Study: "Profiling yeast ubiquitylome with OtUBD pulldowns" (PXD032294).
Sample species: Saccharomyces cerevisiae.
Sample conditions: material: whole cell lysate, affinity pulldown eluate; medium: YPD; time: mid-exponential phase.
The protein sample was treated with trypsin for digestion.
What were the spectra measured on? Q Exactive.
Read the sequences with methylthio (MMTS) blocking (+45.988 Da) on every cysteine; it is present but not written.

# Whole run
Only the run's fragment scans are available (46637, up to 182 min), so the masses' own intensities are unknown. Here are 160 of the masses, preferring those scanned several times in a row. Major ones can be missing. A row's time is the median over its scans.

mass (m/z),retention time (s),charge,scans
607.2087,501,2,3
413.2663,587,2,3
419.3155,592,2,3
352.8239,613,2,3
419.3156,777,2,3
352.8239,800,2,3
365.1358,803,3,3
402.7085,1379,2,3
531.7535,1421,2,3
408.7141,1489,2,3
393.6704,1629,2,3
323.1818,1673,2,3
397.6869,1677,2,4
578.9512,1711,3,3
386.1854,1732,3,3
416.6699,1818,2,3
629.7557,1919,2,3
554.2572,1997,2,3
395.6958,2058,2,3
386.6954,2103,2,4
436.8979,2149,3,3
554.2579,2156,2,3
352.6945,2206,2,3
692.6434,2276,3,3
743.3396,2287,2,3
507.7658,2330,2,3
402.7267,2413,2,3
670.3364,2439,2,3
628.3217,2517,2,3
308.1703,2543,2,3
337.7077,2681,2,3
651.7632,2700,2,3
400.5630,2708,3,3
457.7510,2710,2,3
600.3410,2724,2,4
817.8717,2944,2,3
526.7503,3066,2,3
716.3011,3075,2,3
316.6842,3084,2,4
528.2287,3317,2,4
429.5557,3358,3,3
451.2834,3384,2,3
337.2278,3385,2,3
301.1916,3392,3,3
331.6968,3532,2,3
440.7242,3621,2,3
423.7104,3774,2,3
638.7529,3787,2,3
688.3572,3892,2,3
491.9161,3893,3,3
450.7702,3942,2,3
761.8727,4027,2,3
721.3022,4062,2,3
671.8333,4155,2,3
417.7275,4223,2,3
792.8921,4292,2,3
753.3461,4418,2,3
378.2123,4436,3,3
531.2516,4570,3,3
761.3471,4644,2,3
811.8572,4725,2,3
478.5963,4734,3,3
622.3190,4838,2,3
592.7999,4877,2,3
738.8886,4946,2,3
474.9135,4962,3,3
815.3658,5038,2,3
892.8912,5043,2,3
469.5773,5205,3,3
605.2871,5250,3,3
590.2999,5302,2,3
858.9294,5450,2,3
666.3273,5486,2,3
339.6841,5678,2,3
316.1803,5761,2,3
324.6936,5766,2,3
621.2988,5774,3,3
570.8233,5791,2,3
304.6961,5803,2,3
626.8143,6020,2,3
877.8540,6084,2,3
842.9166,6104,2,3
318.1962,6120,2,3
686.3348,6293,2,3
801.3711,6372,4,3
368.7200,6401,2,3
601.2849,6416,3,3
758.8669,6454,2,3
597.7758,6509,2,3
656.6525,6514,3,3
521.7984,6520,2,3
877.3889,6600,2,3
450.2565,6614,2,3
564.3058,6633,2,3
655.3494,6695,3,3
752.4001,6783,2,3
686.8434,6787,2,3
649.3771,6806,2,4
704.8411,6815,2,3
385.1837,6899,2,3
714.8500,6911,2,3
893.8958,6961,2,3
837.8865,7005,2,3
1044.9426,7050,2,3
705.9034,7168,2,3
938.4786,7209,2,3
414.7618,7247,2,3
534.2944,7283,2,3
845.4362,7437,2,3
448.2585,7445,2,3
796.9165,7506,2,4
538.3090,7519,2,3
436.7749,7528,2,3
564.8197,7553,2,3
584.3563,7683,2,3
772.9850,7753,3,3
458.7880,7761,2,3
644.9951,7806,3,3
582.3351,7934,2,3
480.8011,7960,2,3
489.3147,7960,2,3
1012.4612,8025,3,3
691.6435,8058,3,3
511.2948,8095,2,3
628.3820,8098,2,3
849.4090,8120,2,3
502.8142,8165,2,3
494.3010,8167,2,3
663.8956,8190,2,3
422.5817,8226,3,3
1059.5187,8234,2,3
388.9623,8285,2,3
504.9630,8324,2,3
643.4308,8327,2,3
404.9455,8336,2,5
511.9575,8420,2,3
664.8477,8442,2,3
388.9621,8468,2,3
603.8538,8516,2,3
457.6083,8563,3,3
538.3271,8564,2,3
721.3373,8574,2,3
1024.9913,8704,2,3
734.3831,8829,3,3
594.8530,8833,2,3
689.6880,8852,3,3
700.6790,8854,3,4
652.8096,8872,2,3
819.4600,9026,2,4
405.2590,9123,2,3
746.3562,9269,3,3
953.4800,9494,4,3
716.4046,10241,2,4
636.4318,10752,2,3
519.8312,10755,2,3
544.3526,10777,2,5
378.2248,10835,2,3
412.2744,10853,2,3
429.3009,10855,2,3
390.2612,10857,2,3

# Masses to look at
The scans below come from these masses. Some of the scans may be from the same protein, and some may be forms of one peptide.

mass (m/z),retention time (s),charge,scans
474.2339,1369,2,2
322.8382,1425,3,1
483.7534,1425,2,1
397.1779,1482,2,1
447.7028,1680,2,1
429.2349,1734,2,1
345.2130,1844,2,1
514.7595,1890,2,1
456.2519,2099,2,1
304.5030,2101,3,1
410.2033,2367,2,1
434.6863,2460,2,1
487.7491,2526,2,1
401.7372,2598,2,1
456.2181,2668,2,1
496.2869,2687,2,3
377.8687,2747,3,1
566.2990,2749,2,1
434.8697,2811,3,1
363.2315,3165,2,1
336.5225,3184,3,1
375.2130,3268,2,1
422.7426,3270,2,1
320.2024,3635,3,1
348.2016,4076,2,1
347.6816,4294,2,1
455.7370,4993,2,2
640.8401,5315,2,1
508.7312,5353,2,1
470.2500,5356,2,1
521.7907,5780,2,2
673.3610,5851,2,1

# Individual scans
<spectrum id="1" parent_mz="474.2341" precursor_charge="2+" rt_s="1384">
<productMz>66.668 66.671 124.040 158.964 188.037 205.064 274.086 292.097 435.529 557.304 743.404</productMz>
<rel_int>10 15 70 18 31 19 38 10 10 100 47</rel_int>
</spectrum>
Ions assigned: 557.30 (y5), 743.40 (y7), 205.06 (b2), 292.10 (b3), 274.09 (b3-H2O)
Suggested sequence: GM[+15.9949]SVPQGQK
ID confidence: fairly confident
Protein: Actin-related protein 2/3 complex subunit 5 (ARC15, P40518)

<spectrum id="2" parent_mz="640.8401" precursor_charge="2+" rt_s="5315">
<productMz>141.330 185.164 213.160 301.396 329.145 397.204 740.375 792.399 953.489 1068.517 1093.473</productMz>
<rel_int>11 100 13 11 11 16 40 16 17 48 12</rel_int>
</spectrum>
Ions assigned: 397.20 (y3), 740.38 (y6), 953.49 (y8), 1068.52 (y9), 213.16 (b2), 185.16 (a2), 329.15 (int(VDN))
Suggested sequence: LVDNVTLESYK
ID confidence: fairly confident
Protein: Signal recognition particle subunit SRP72 (SRP72, P38688)

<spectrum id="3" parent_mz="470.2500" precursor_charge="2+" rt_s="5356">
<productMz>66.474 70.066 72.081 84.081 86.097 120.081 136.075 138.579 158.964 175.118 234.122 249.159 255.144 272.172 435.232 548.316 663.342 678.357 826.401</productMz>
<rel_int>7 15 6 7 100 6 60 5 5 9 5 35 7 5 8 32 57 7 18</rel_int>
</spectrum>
Ions assigned: 175.12 (y1), 272.17 (y2), 435.23 (y3), 548.32 (y4), 663.34 (y5), 826.40 (y6), 255.14 (y2-NH3), 249.16 (a2), 70.07 (Imm-P), 86.10 (Imm-L/I), 136.08 (Imm-Y)
Suggested sequence: LYDLYPR
ID confidence: fairly confident
Also possible: LYDIYPR (doubtful)
Protein: Pheromone alpha factor receptor (STE2, D6VTK4) (or a close relative)

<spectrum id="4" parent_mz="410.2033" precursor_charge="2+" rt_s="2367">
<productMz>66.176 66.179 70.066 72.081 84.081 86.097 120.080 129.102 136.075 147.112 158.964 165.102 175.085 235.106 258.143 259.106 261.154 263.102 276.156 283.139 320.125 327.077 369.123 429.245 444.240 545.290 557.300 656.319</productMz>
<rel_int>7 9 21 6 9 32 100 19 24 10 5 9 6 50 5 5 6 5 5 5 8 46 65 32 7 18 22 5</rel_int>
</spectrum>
Ions assigned: 147.11 (y1), 261.15 (y2), 429.25 (y4), 557.30 (y6), 263.10 (b2), 320.13 (b3), 129.10 (y1-H2O), 235.11 (a2), 283.14 (int(PAN)), 70.07 (Imm-P), 84.08 (Imm-K-NH3), 120.08 (Imm-F)
Suggested sequence: DFGAPANK
ID confidence: confident
Protein: Small nuclear ribonucleoprotein Sm D1 (SMD1, Q02260)

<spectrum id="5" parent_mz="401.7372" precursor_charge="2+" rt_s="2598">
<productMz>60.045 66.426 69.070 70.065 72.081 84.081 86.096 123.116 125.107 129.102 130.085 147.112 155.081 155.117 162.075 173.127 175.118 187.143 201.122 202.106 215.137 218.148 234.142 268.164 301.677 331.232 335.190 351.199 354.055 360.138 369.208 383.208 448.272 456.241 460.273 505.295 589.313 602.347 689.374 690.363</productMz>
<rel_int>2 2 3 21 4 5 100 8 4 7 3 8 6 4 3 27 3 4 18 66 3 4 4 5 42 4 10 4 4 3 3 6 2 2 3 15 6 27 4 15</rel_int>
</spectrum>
Ions assigned: 147.11 (y1), 234.14 (y2), 335.19 (y3), 448.27 (y4), 505.30 (y5), 602.35 (y6), 301.68 (y6++), 689.37 (y7), 201.12 (b2), 129.10 (y1-H2O), 130.09 (y1-NH3), 173.13 (a2), 155.08 (int(PG)), 187.14 (int(IT-CO)), 215.14 (int(IT)), 268.16 (int(PGI)), 369.21 (int(PGIT)), 456.24 (int(PGITS)), 60.05 (Imm-S), 70.07 (Imm-P), 84.08 (Imm-K-NH3), 86.10 (Imm-L/I)
Suggested sequence: LSPGITSK
ID confidence: confident
Protein: 3-isopropylmalate dehydratase (LEU1, P07264)

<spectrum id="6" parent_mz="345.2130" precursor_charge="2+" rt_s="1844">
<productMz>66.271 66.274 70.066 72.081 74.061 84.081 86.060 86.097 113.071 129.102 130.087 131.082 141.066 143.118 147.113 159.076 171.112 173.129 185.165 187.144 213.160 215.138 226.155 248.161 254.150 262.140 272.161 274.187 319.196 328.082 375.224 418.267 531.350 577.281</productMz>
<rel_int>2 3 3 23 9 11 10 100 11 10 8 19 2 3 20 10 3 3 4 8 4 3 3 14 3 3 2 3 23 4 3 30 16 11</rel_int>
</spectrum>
Ions assigned: 147.11 (y1), 248.16 (y2), 319.20 (y3), 418.27 (y4), 531.35 (y5), 159.08 (b2), 272.16 (b3), 129.10 (y1-H2O), 130.09 (y1-NH3), 141.07 (b2-H2O), 254.15 (b3-H2O), 131.08 (a2), 143.12 (int(VA-CO)), 171.11 (int(VA)), 185.17 (int(IV-CO)), 187.14 (int(TI-CO)), 213.16 (int(IV)), 215.14 (int(TI)), 72.08 (Imm-V), 74.06 (Imm-T), 84.08 (Imm-K-NH3), 86.10 (Imm-L/I)
Suggested sequence: GTIVATK
ID confidence: confident
Protein: Mannose-1-phosphate guanyltransferase (PSA1, P41940)

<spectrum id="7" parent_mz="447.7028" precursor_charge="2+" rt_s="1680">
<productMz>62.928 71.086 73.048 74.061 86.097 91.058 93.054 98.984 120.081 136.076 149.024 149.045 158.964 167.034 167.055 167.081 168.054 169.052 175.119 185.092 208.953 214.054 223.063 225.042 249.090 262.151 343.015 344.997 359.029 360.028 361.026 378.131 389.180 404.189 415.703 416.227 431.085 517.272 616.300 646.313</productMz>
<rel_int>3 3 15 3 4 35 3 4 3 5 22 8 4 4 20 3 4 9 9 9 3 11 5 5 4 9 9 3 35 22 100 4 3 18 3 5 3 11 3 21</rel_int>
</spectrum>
Ions assigned: 175.12 (y1), 404.19 (y4), 517.27 (y5), 646.31 (y6), 249.09 (b2), 378.13 (b3), 185.09 (b2-CH4SO), 74.06 (a1), 415.70 (p-CH4SO++), 86.10 (Imm-L/I)
Suggested sequence: TM[+15.9949]EIGGDR
ID confidence: confident
Protein: T-complex protein 1 subunit theta (CCT8, P47079)

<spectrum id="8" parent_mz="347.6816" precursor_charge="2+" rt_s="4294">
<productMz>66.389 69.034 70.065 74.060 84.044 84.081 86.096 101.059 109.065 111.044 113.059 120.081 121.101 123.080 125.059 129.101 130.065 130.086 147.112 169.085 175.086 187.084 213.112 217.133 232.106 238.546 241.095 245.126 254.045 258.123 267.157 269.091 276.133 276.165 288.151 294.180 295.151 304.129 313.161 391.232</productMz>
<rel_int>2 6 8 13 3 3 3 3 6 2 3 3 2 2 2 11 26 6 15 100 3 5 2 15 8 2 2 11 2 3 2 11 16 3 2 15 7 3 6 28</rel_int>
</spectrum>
Ions assigned: none made
Suggested sequence: unknown

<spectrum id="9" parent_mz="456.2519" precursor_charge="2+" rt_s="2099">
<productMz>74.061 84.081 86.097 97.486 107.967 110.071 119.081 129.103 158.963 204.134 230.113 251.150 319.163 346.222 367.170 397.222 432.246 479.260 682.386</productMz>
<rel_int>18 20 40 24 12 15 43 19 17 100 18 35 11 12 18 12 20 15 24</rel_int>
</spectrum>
Ions assigned: 204.13 (y2), 319.16 (y3), 432.25 (y4), 682.39 (y6), 230.11 (b2), 367.17 (b3), 129.10 (y1-H2O), 74.06 (a1), 251.15 (int(HI)), 479.26 (int(HILD)), 84.08 (Imm-K-NH3), 86.10 (Imm-L/I), 110.07 (Imm-H)
Suggested sequence: TQHILDGK
ID confidence: confident
Protein: Nuclear polyadenylated RNA-binding protein 4 (HRP1, Q99383)

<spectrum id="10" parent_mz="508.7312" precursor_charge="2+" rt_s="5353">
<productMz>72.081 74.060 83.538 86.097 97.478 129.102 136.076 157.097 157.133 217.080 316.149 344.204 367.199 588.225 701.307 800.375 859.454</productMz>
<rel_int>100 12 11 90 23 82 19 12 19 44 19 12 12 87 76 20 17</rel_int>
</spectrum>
Ions assigned: 588.23 (y4), 701.31 (y5), 800.38 (y6), 217.08 (b2), 316.15 (b3), 74.06 (a1), 72.08 (Imm-V), 86.10 (Imm-L/I), 136.08 (Imm-Y)
Suggested sequence: TDVLYCTR
ID confidence: fairly confident
Protein: Multifunctional protein URA2 (URA2, P07259)

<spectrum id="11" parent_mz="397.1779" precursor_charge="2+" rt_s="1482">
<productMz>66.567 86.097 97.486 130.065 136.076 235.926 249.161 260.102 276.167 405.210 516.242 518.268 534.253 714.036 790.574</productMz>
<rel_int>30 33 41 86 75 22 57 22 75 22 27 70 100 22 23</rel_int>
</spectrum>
Ions assigned: 405.21 (y3), 534.25 (y4), 516.24 (y4-H2O)
Suggested sequence: SGNETER as its M+1 isotope
ID confidence: leaning
Protein: Factor interacting with REF2 (FIR1, P40020), if the peptide is right

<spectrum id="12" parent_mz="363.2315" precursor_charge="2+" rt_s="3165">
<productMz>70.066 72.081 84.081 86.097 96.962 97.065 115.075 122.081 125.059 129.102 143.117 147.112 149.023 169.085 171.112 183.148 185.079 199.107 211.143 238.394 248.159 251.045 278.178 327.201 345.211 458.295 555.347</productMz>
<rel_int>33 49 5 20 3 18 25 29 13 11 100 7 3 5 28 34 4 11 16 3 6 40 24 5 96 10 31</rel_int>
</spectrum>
Ions assigned: 147.11 (y1), 248.16 (y2), 345.21 (y3), 458.30 (y4), 555.35 (y5), 278.18 (y5++), 171.11 (b2), 129.10 (y1-H2O), 327.20 (y3-H2O), 143.12 (a2), 183.15 (int(PL-CO)), 199.11 (int(PT)), 211.14 (int(PL)), 70.07 (Imm-P), 72.08 (Imm-V), 84.08 (Imm-K-NH3), 86.10 (Imm-L/I)
Suggested sequence: AVPLPTK
ID confidence: confident
Protein: Guanine nucleotide exchange factor SRM1 (SRM1, P21827)

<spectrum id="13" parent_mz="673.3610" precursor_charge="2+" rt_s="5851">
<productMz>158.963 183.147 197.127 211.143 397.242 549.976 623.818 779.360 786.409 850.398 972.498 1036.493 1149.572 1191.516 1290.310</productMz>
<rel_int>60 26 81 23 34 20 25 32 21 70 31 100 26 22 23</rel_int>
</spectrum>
Ions assigned: 779.36 (y6), 850.40 (y7), 1036.49 (y9), 1149.57 (y10), 623.82 (y11++), 197.13 (b2), 397.24 (b4), 972.50 (y9-CH4SO), 183.15 (int(PL-CO)), 211.14 (int(PL))
Suggested sequence: VPLSVATELM[+15.9949]NR
ID confidence: confident
Protein: Signal recognition particle subunit SRP72 (SRP72, P38688)

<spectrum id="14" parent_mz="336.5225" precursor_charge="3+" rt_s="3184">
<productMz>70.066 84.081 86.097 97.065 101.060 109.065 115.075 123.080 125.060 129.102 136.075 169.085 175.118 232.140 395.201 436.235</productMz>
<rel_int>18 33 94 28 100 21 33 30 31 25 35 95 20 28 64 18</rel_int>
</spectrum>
Ions assigned: 175.12 (y1), 232.14 (y2), 395.20 (y3), 84.08 (Imm-K-NH3), 86.10 (Imm-L/I), 136.08 (Imm-Y)
Suggested sequence: KLEEIYGR
ID confidence: leaning
Protein: Phosphopantothenoylcysteine decarboxylase subunit SIS2 (SIS2, P36024) (or a close relative), if the peptide is right

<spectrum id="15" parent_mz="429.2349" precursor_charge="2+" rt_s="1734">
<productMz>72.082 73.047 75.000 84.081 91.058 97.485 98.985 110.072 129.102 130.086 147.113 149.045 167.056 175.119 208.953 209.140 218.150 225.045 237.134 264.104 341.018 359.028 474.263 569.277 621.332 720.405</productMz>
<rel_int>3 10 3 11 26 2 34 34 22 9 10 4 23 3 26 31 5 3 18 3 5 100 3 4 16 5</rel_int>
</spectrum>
Ions assigned: 147.11 (y1), 218.15 (y2), 474.26 (y5), 621.33 (y6), 720.41 (y7), 237.13 (b2), 569.28 (b5), 129.10 (y1-H2O), 130.09 (y1-NH3), 209.14 (a2), 72.08 (Imm-V), 84.08 (Imm-K-NH3), 110.07 (Imm-H)
Suggested sequence: HVFGQAAK
ID confidence: confident
Protein: Coronin-like protein (CRN1, Q06440)

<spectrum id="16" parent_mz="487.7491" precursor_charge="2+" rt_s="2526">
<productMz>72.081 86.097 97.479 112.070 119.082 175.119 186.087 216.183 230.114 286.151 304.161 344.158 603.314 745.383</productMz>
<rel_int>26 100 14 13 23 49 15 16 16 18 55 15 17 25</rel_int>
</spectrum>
Ions assigned: 175.12 (y1), 304.16 (y2), 745.38 (y6), 230.11 (b2), 344.16 (b3), 286.15 (y2-H2O), 72.08 (Imm-V), 86.10 (Imm-L/I)
Suggested sequence: TQNVIDER
ID confidence: confident
Protein: U3 small nucleolar RNA-associated protein 7 (UTP7, P40055)

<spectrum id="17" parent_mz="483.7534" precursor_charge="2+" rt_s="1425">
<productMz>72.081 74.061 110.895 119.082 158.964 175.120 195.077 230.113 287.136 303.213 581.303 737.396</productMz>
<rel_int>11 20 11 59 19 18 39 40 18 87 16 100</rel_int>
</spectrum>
Ions assigned: 175.12 (y1), 303.21 (y2), 581.30 (y4), 737.40 (y6), 230.11 (b2), 287.14 (b3), 74.06 (a1), 72.08 (Imm-V)
Suggested sequence: TQGVYDKR
ID confidence: confident
Protein: Nuclear segregation protein BFR1 (BFR1, P38934)

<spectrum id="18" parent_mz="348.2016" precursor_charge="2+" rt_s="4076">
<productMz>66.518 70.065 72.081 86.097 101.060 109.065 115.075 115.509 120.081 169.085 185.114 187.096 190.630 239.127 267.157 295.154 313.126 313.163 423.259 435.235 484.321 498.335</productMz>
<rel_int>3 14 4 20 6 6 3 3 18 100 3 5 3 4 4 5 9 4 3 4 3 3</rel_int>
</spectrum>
Ions assigned: none made
Suggested sequence: unidentified

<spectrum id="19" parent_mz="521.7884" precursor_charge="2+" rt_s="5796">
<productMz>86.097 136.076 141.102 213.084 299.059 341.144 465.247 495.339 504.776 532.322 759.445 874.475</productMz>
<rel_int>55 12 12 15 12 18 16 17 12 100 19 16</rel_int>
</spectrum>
Ions assigned: 532.32 (y4), 759.45 (y6), 874.48 (y7), 141.10 (a2), 341.14 (int(PDQ)), 86.10 (Imm-L/I)
Suggested sequence: APDQVPLFR
ID confidence: leaning
Protein: Coronin-like protein (CRN1, Q06440), if the peptide is right

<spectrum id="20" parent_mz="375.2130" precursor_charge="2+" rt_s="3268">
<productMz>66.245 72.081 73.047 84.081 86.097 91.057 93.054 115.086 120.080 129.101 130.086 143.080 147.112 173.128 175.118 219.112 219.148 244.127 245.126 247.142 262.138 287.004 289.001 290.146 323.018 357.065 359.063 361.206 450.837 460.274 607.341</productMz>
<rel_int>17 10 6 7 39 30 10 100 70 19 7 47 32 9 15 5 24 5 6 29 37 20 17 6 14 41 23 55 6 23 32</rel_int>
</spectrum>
Ions assigned: 147.11 (y1), 262.14 (y2), 361.21 (y3), 460.27 (y4), 607.34 (y5), 143.08 (b2), 290.15 (b3), 129.10 (y1-H2O), 130.09 (y1-NH3), 244.13 (y2-H2O), 115.09 (a2), 219.11 (int(AF)), 219.15 (int(FV-CO)), 247.14 (int(FV)), 72.08 (Imm-V), 84.08 (Imm-K-NH3), 120.08 (Imm-F)
Suggested sequence: AAFVVDK
ID confidence: confident
Protein: Prohibitin-2 (PHB2, P50085)

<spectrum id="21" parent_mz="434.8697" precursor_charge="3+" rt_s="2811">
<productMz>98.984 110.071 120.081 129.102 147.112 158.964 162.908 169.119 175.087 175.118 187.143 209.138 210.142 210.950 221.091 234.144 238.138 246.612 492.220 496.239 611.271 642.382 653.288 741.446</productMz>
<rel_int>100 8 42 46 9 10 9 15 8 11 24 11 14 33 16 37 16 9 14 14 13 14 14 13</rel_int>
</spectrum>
Ions assigned: 147.11 (y1), 234.14 (y2), 175.09 (y3++), 496.24 (y4), 611.27 (y5), 492.22 (b4), 246.61 (b4++), 129.10 (y1-H2O), 110.07 (Imm-H), 120.08 (Imm-F)
Suggested sequence: [-17.0265]-QKHDVTDFDSK
ID confidence: confident
Protein: Uncharacterized protein MRP8 (MRP8, P35719)

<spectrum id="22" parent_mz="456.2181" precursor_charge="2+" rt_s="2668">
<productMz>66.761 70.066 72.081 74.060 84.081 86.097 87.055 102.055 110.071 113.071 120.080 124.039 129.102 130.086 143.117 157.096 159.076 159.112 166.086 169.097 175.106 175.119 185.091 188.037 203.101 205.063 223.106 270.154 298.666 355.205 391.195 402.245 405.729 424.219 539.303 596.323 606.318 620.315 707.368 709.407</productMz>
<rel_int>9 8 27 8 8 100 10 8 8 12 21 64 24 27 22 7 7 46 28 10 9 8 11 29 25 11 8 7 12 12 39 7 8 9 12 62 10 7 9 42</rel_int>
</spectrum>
Ions assigned: none made
Suggested sequence: no peptide assigned

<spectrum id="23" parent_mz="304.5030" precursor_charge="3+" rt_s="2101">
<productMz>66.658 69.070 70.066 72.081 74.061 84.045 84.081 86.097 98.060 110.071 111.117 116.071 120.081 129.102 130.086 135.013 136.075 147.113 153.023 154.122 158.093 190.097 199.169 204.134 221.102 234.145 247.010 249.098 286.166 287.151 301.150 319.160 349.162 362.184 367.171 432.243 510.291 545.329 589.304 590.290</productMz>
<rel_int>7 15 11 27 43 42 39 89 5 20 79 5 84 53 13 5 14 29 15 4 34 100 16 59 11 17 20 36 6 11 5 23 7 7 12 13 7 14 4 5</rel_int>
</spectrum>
The same neutral mass as scan 9, at another charge and at about the same time. The peaks in common include that scan's b3, y2, y3 and y4.
Ions assigned: 147.11 (y1), 74.06 (y1++), 204.13 (y2), 319.16 (y3), 432.24 (y4), 545.33 (y5), 367.17 (b3), 129.10 (y1-H2O), 130.09 (y1-NH3), 301.15 (y3-H2O), 349.16 (b3-H2O), 84.05 (Imm-Q-NH3), 84.08 (Imm-K-NH3), 86.10 (Imm-L/I), 110.07 (Imm-H)
Suggested sequence: TQHILDGK
ID confidence: confident
Protein: Nuclear polyadenylated RNA-binding protein 4 (HRP1, Q99383)

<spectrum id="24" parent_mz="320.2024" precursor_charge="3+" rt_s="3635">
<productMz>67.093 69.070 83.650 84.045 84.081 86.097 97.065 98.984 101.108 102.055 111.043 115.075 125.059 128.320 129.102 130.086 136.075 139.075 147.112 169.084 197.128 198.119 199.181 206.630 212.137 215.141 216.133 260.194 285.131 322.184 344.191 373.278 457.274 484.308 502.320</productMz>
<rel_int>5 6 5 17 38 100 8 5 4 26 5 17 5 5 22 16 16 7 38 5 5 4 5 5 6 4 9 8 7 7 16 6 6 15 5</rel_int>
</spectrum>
Ions assigned: 147.11 (y1), 260.19 (y2), 373.28 (y3), 502.32 (y4), 216.13 (b2), 344.19 (b3), 457.27 (b4), 129.10 (y1-H2O), 130.09 (y1-NH3), 484.31 (y4-H2O), 101.11 (a1), 84.05 (Imm-E-H2O), 84.08 (Imm-K-NH3), 86.10 (Imm-L/I), 102.06 (Imm-E)
Suggested sequence: KSQIELIK
ID confidence: confident
Protein: Translation machinery-associated protein 20 (TMA20, P89886)

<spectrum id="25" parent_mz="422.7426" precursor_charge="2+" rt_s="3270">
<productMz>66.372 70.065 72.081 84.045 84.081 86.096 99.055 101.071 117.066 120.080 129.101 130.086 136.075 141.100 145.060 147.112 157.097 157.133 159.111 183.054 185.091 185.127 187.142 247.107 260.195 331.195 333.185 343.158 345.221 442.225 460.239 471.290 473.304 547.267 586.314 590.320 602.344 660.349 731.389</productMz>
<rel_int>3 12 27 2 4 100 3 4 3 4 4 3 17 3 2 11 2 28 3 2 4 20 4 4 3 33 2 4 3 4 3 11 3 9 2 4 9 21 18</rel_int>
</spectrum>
Ions assigned: 147.11 (y1), 331.20 (y3), 460.24 (y4), 547.27 (y5), 660.35 (y6), 731.39 (y7), 185.13 (b2), 129.10 (y1-H2O), 130.09 (y1-NH3), 442.23 (y4-H2O), 157.13 (a2), 157.10 (int(PS-CO)), 185.09 (int(PS)), 70.07 (Imm-P), 84.05 (Imm-E-H2O), 84.08 (Imm-K-NH3), 86.10 (Imm-L/I)
Suggested sequence: LALSEPSK
ID confidence: confident
Protein: Glutathione synthetase GSH2 (GSH2, Q08220)

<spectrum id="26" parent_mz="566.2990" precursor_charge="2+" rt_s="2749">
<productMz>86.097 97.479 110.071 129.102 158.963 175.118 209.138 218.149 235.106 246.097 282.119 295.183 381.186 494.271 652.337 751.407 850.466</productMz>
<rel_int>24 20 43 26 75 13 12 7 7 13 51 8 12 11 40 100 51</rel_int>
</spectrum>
Ions assigned: 175.12 (y1), 652.34 (y5), 751.41 (y6), 850.47 (y7), 494.27 (y8++), 282.12 (b3), 381.19 (b4), 86.10 (Imm-L/I), 110.07 (Imm-H)
Suggested sequence: GSHVVYNSIR
ID confidence: confident
Protein: ATP-dependent 6-phosphofructokinase subunit beta (PFK2, P16862)

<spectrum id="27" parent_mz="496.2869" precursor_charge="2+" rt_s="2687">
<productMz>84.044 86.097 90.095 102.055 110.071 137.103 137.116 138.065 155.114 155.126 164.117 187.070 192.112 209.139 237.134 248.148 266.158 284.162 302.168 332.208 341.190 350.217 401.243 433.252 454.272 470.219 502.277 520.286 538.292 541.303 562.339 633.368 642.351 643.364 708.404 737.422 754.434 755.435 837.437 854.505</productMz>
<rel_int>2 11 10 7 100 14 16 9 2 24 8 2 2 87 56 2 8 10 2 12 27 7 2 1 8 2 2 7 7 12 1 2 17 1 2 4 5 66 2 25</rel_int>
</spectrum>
Ions assigned: none made
Suggested sequence: no reliable match

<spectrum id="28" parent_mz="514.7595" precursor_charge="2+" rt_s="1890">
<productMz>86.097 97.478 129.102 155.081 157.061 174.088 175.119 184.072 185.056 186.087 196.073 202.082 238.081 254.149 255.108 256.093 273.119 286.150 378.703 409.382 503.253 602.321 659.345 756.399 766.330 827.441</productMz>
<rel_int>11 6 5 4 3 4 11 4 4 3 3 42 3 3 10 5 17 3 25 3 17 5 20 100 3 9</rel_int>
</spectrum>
Ions assigned: 175.12 (y1), 503.25 (y4), 602.32 (y5), 659.35 (y6), 756.40 (y7), 378.70 (y7++), 827.44 (y8), 202.08 (b2), 273.12 (b3), 286.15 (y2-H2O), 184.07 (b2-H2O), 185.06 (b2-NH3), 255.11 (b3-H2O), 256.09 (b3-NH3), 174.09 (a2), 155.08 (int(PG)), 254.15 (int(PGV))
Suggested sequence: NSAPGVAQER
ID confidence: confident
Protein: Dolichyl-phosphate-mannose--protein mannosyltransferase 1 (PMT1, P33775)

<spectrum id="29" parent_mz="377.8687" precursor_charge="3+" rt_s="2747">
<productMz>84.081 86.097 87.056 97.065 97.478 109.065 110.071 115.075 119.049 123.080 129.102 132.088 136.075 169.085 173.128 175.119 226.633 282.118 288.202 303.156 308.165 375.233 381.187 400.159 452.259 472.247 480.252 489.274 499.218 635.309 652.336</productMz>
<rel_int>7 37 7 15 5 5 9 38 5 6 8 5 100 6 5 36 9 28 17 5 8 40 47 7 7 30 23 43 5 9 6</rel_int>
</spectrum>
The same neutral mass as scan 26, in a different charge state and at about the same time. The peaks in common include scan 26's b3, b4, y1 and y5.
Ions assigned: 175.12 (y1), 288.20 (y2), 375.23 (y3), 489.27 (y4), 652.34 (y5), 282.12 (b3), 381.19 (b4), 480.25 (b5), 472.25 (y4-NH3), 635.31 (y5-NH3), 452.26 (a5), 86.10 (Imm-L/I), 87.06 (Imm-N), 110.07 (Imm-H), 136.08 (Imm-Y)
Suggested sequence: GSHVVYNSIR
ID confidence: confident
Protein: ATP-dependent 6-phosphofructokinase subunit beta (PFK2, P16862)

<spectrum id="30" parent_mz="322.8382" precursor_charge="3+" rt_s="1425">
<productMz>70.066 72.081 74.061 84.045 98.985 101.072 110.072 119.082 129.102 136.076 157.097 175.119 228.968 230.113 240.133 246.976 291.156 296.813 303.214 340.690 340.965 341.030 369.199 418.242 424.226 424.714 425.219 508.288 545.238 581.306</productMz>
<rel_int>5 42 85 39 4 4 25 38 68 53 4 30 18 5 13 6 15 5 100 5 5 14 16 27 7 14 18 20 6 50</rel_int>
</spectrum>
Same neutral mass as scan 17, at another charge and at about the same time. Recurring here: that scan's b2, y1, y2 and y4.
Ions assigned: 175.12 (y1), 303.21 (y2), 418.24 (y3), 581.31 (y4), 291.16 (y4++), 340.69 (y5++), 369.20 (y6++), 230.11 (b2), 424.23 (y7-H2O++), 424.71 (y7-NH3++), 74.06 (a1), 129.10 (int(GV-CO)), 157.10 (int(GV)), 72.08 (Imm-V), 84.05 (Imm-Q-NH3), 101.07 (Imm-Q), 136.08 (Imm-Y)
Suggested sequence: TQGVYDKR
ID confidence: confident
Protein: Nuclear segregation protein BFR1 (BFR1, P38934)

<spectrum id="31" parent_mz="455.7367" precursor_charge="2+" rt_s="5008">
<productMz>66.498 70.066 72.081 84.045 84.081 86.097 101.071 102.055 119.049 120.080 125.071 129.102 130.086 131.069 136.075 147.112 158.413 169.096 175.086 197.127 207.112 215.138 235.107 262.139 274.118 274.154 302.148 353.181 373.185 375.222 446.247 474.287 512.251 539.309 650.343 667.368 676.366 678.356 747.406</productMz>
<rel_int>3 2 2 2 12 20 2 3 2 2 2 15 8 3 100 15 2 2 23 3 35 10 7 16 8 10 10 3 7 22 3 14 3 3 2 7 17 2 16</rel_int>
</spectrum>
Ions assigned: none made
Suggested sequence: no reliable match

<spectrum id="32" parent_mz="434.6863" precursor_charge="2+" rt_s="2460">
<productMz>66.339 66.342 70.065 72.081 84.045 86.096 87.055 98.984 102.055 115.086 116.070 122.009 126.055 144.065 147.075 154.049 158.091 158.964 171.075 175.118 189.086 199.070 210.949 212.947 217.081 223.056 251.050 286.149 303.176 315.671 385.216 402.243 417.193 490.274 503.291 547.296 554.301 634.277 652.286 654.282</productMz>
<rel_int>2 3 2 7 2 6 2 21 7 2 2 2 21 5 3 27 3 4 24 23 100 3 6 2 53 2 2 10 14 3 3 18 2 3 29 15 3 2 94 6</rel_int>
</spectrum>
Ions assigned: 175.12 (y1), 303.18 (y2), 402.24 (y3), 503.29 (y4), 652.29 (y5), 217.08 (b2), 158.09 (y1-NH3), 286.15 (y2-NH3), 385.22 (y3-NH3), 634.28 (y5-H2O), 199.07 (b2-H2O), 189.09 (a2), 223.06 (int(CT-CO)), 251.05 (int(CT)), 72.08 (Imm-V), 84.05 (Imm-E-H2O), 102.06 (Imm-E)
Suggested sequence: SECTVQR
ID confidence: confident
Protein: Zinc finger protein GIS2 (GIS2, P53849)

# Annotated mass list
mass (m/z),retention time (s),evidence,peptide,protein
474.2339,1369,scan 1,GM[+15.9949]SVPQGQK,ARC15
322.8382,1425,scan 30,TQGVYDKR,BFR1
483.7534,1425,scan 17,TQGVYDKR,BFR1
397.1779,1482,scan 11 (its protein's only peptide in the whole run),SGNETER as its M+1 isotope (uncertain),"FIR1, if the peptide is right (rests on one peptide)"
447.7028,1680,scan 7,TM[+15.9949]EIGGDR,CCT8
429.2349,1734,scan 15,HVFGQAAK,CRN1
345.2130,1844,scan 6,GTIVATK,PSA1
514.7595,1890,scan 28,NSAPGVAQER,PMT1
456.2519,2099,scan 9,TQHILDGK,HRP1
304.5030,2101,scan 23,TQHILDGK,HRP1
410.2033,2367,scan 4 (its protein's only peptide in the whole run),DFGAPANK,SMD1 (rests on one peptide)
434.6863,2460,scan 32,SECTVQR,GIS2
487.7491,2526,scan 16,TQNVIDER,UTP7
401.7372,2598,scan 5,LSPGITSK,LEU1
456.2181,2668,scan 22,unknown,-
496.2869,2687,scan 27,unknown,-
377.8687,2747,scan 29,GSHVVYNSIR,PFK2
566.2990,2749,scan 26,GSHVVYNSIR,PFK2
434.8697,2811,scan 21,[-17.0265]-QKHDVTDFDSK,MRP8
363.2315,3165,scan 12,AVPLPTK,SRM1
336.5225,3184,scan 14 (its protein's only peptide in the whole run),KLEEIYGR (uncertain),"SIS2 (or a close relative), if the peptide is right (rests on one peptide)"
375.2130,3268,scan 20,AAFVVDK,PHB2
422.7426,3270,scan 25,LALSEPSK,GSH2
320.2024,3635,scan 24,KSQIELIK,TMA20
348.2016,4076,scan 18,unknown,-
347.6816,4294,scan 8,unknown,-
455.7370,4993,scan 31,unknown,-
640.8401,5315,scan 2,LVDNVTLESYK,SRP72
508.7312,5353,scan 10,TDVLYCTR,URA2
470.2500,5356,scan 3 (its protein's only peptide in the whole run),LYDLYPR,STE2 (or a close relative) (rests on one peptide)
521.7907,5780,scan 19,APDQVPLFR (uncertain),"CRN1, if the peptide is right"
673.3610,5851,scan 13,VPLSVATELM[+15.9949]NR,SRP72

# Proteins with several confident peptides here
- Scans 2 and 13: 2 peptides of Signal recognition particle subunit SRP72 (SRP72, P38688). These scans cover residues 165-176 and 345-355 of its 640 residues.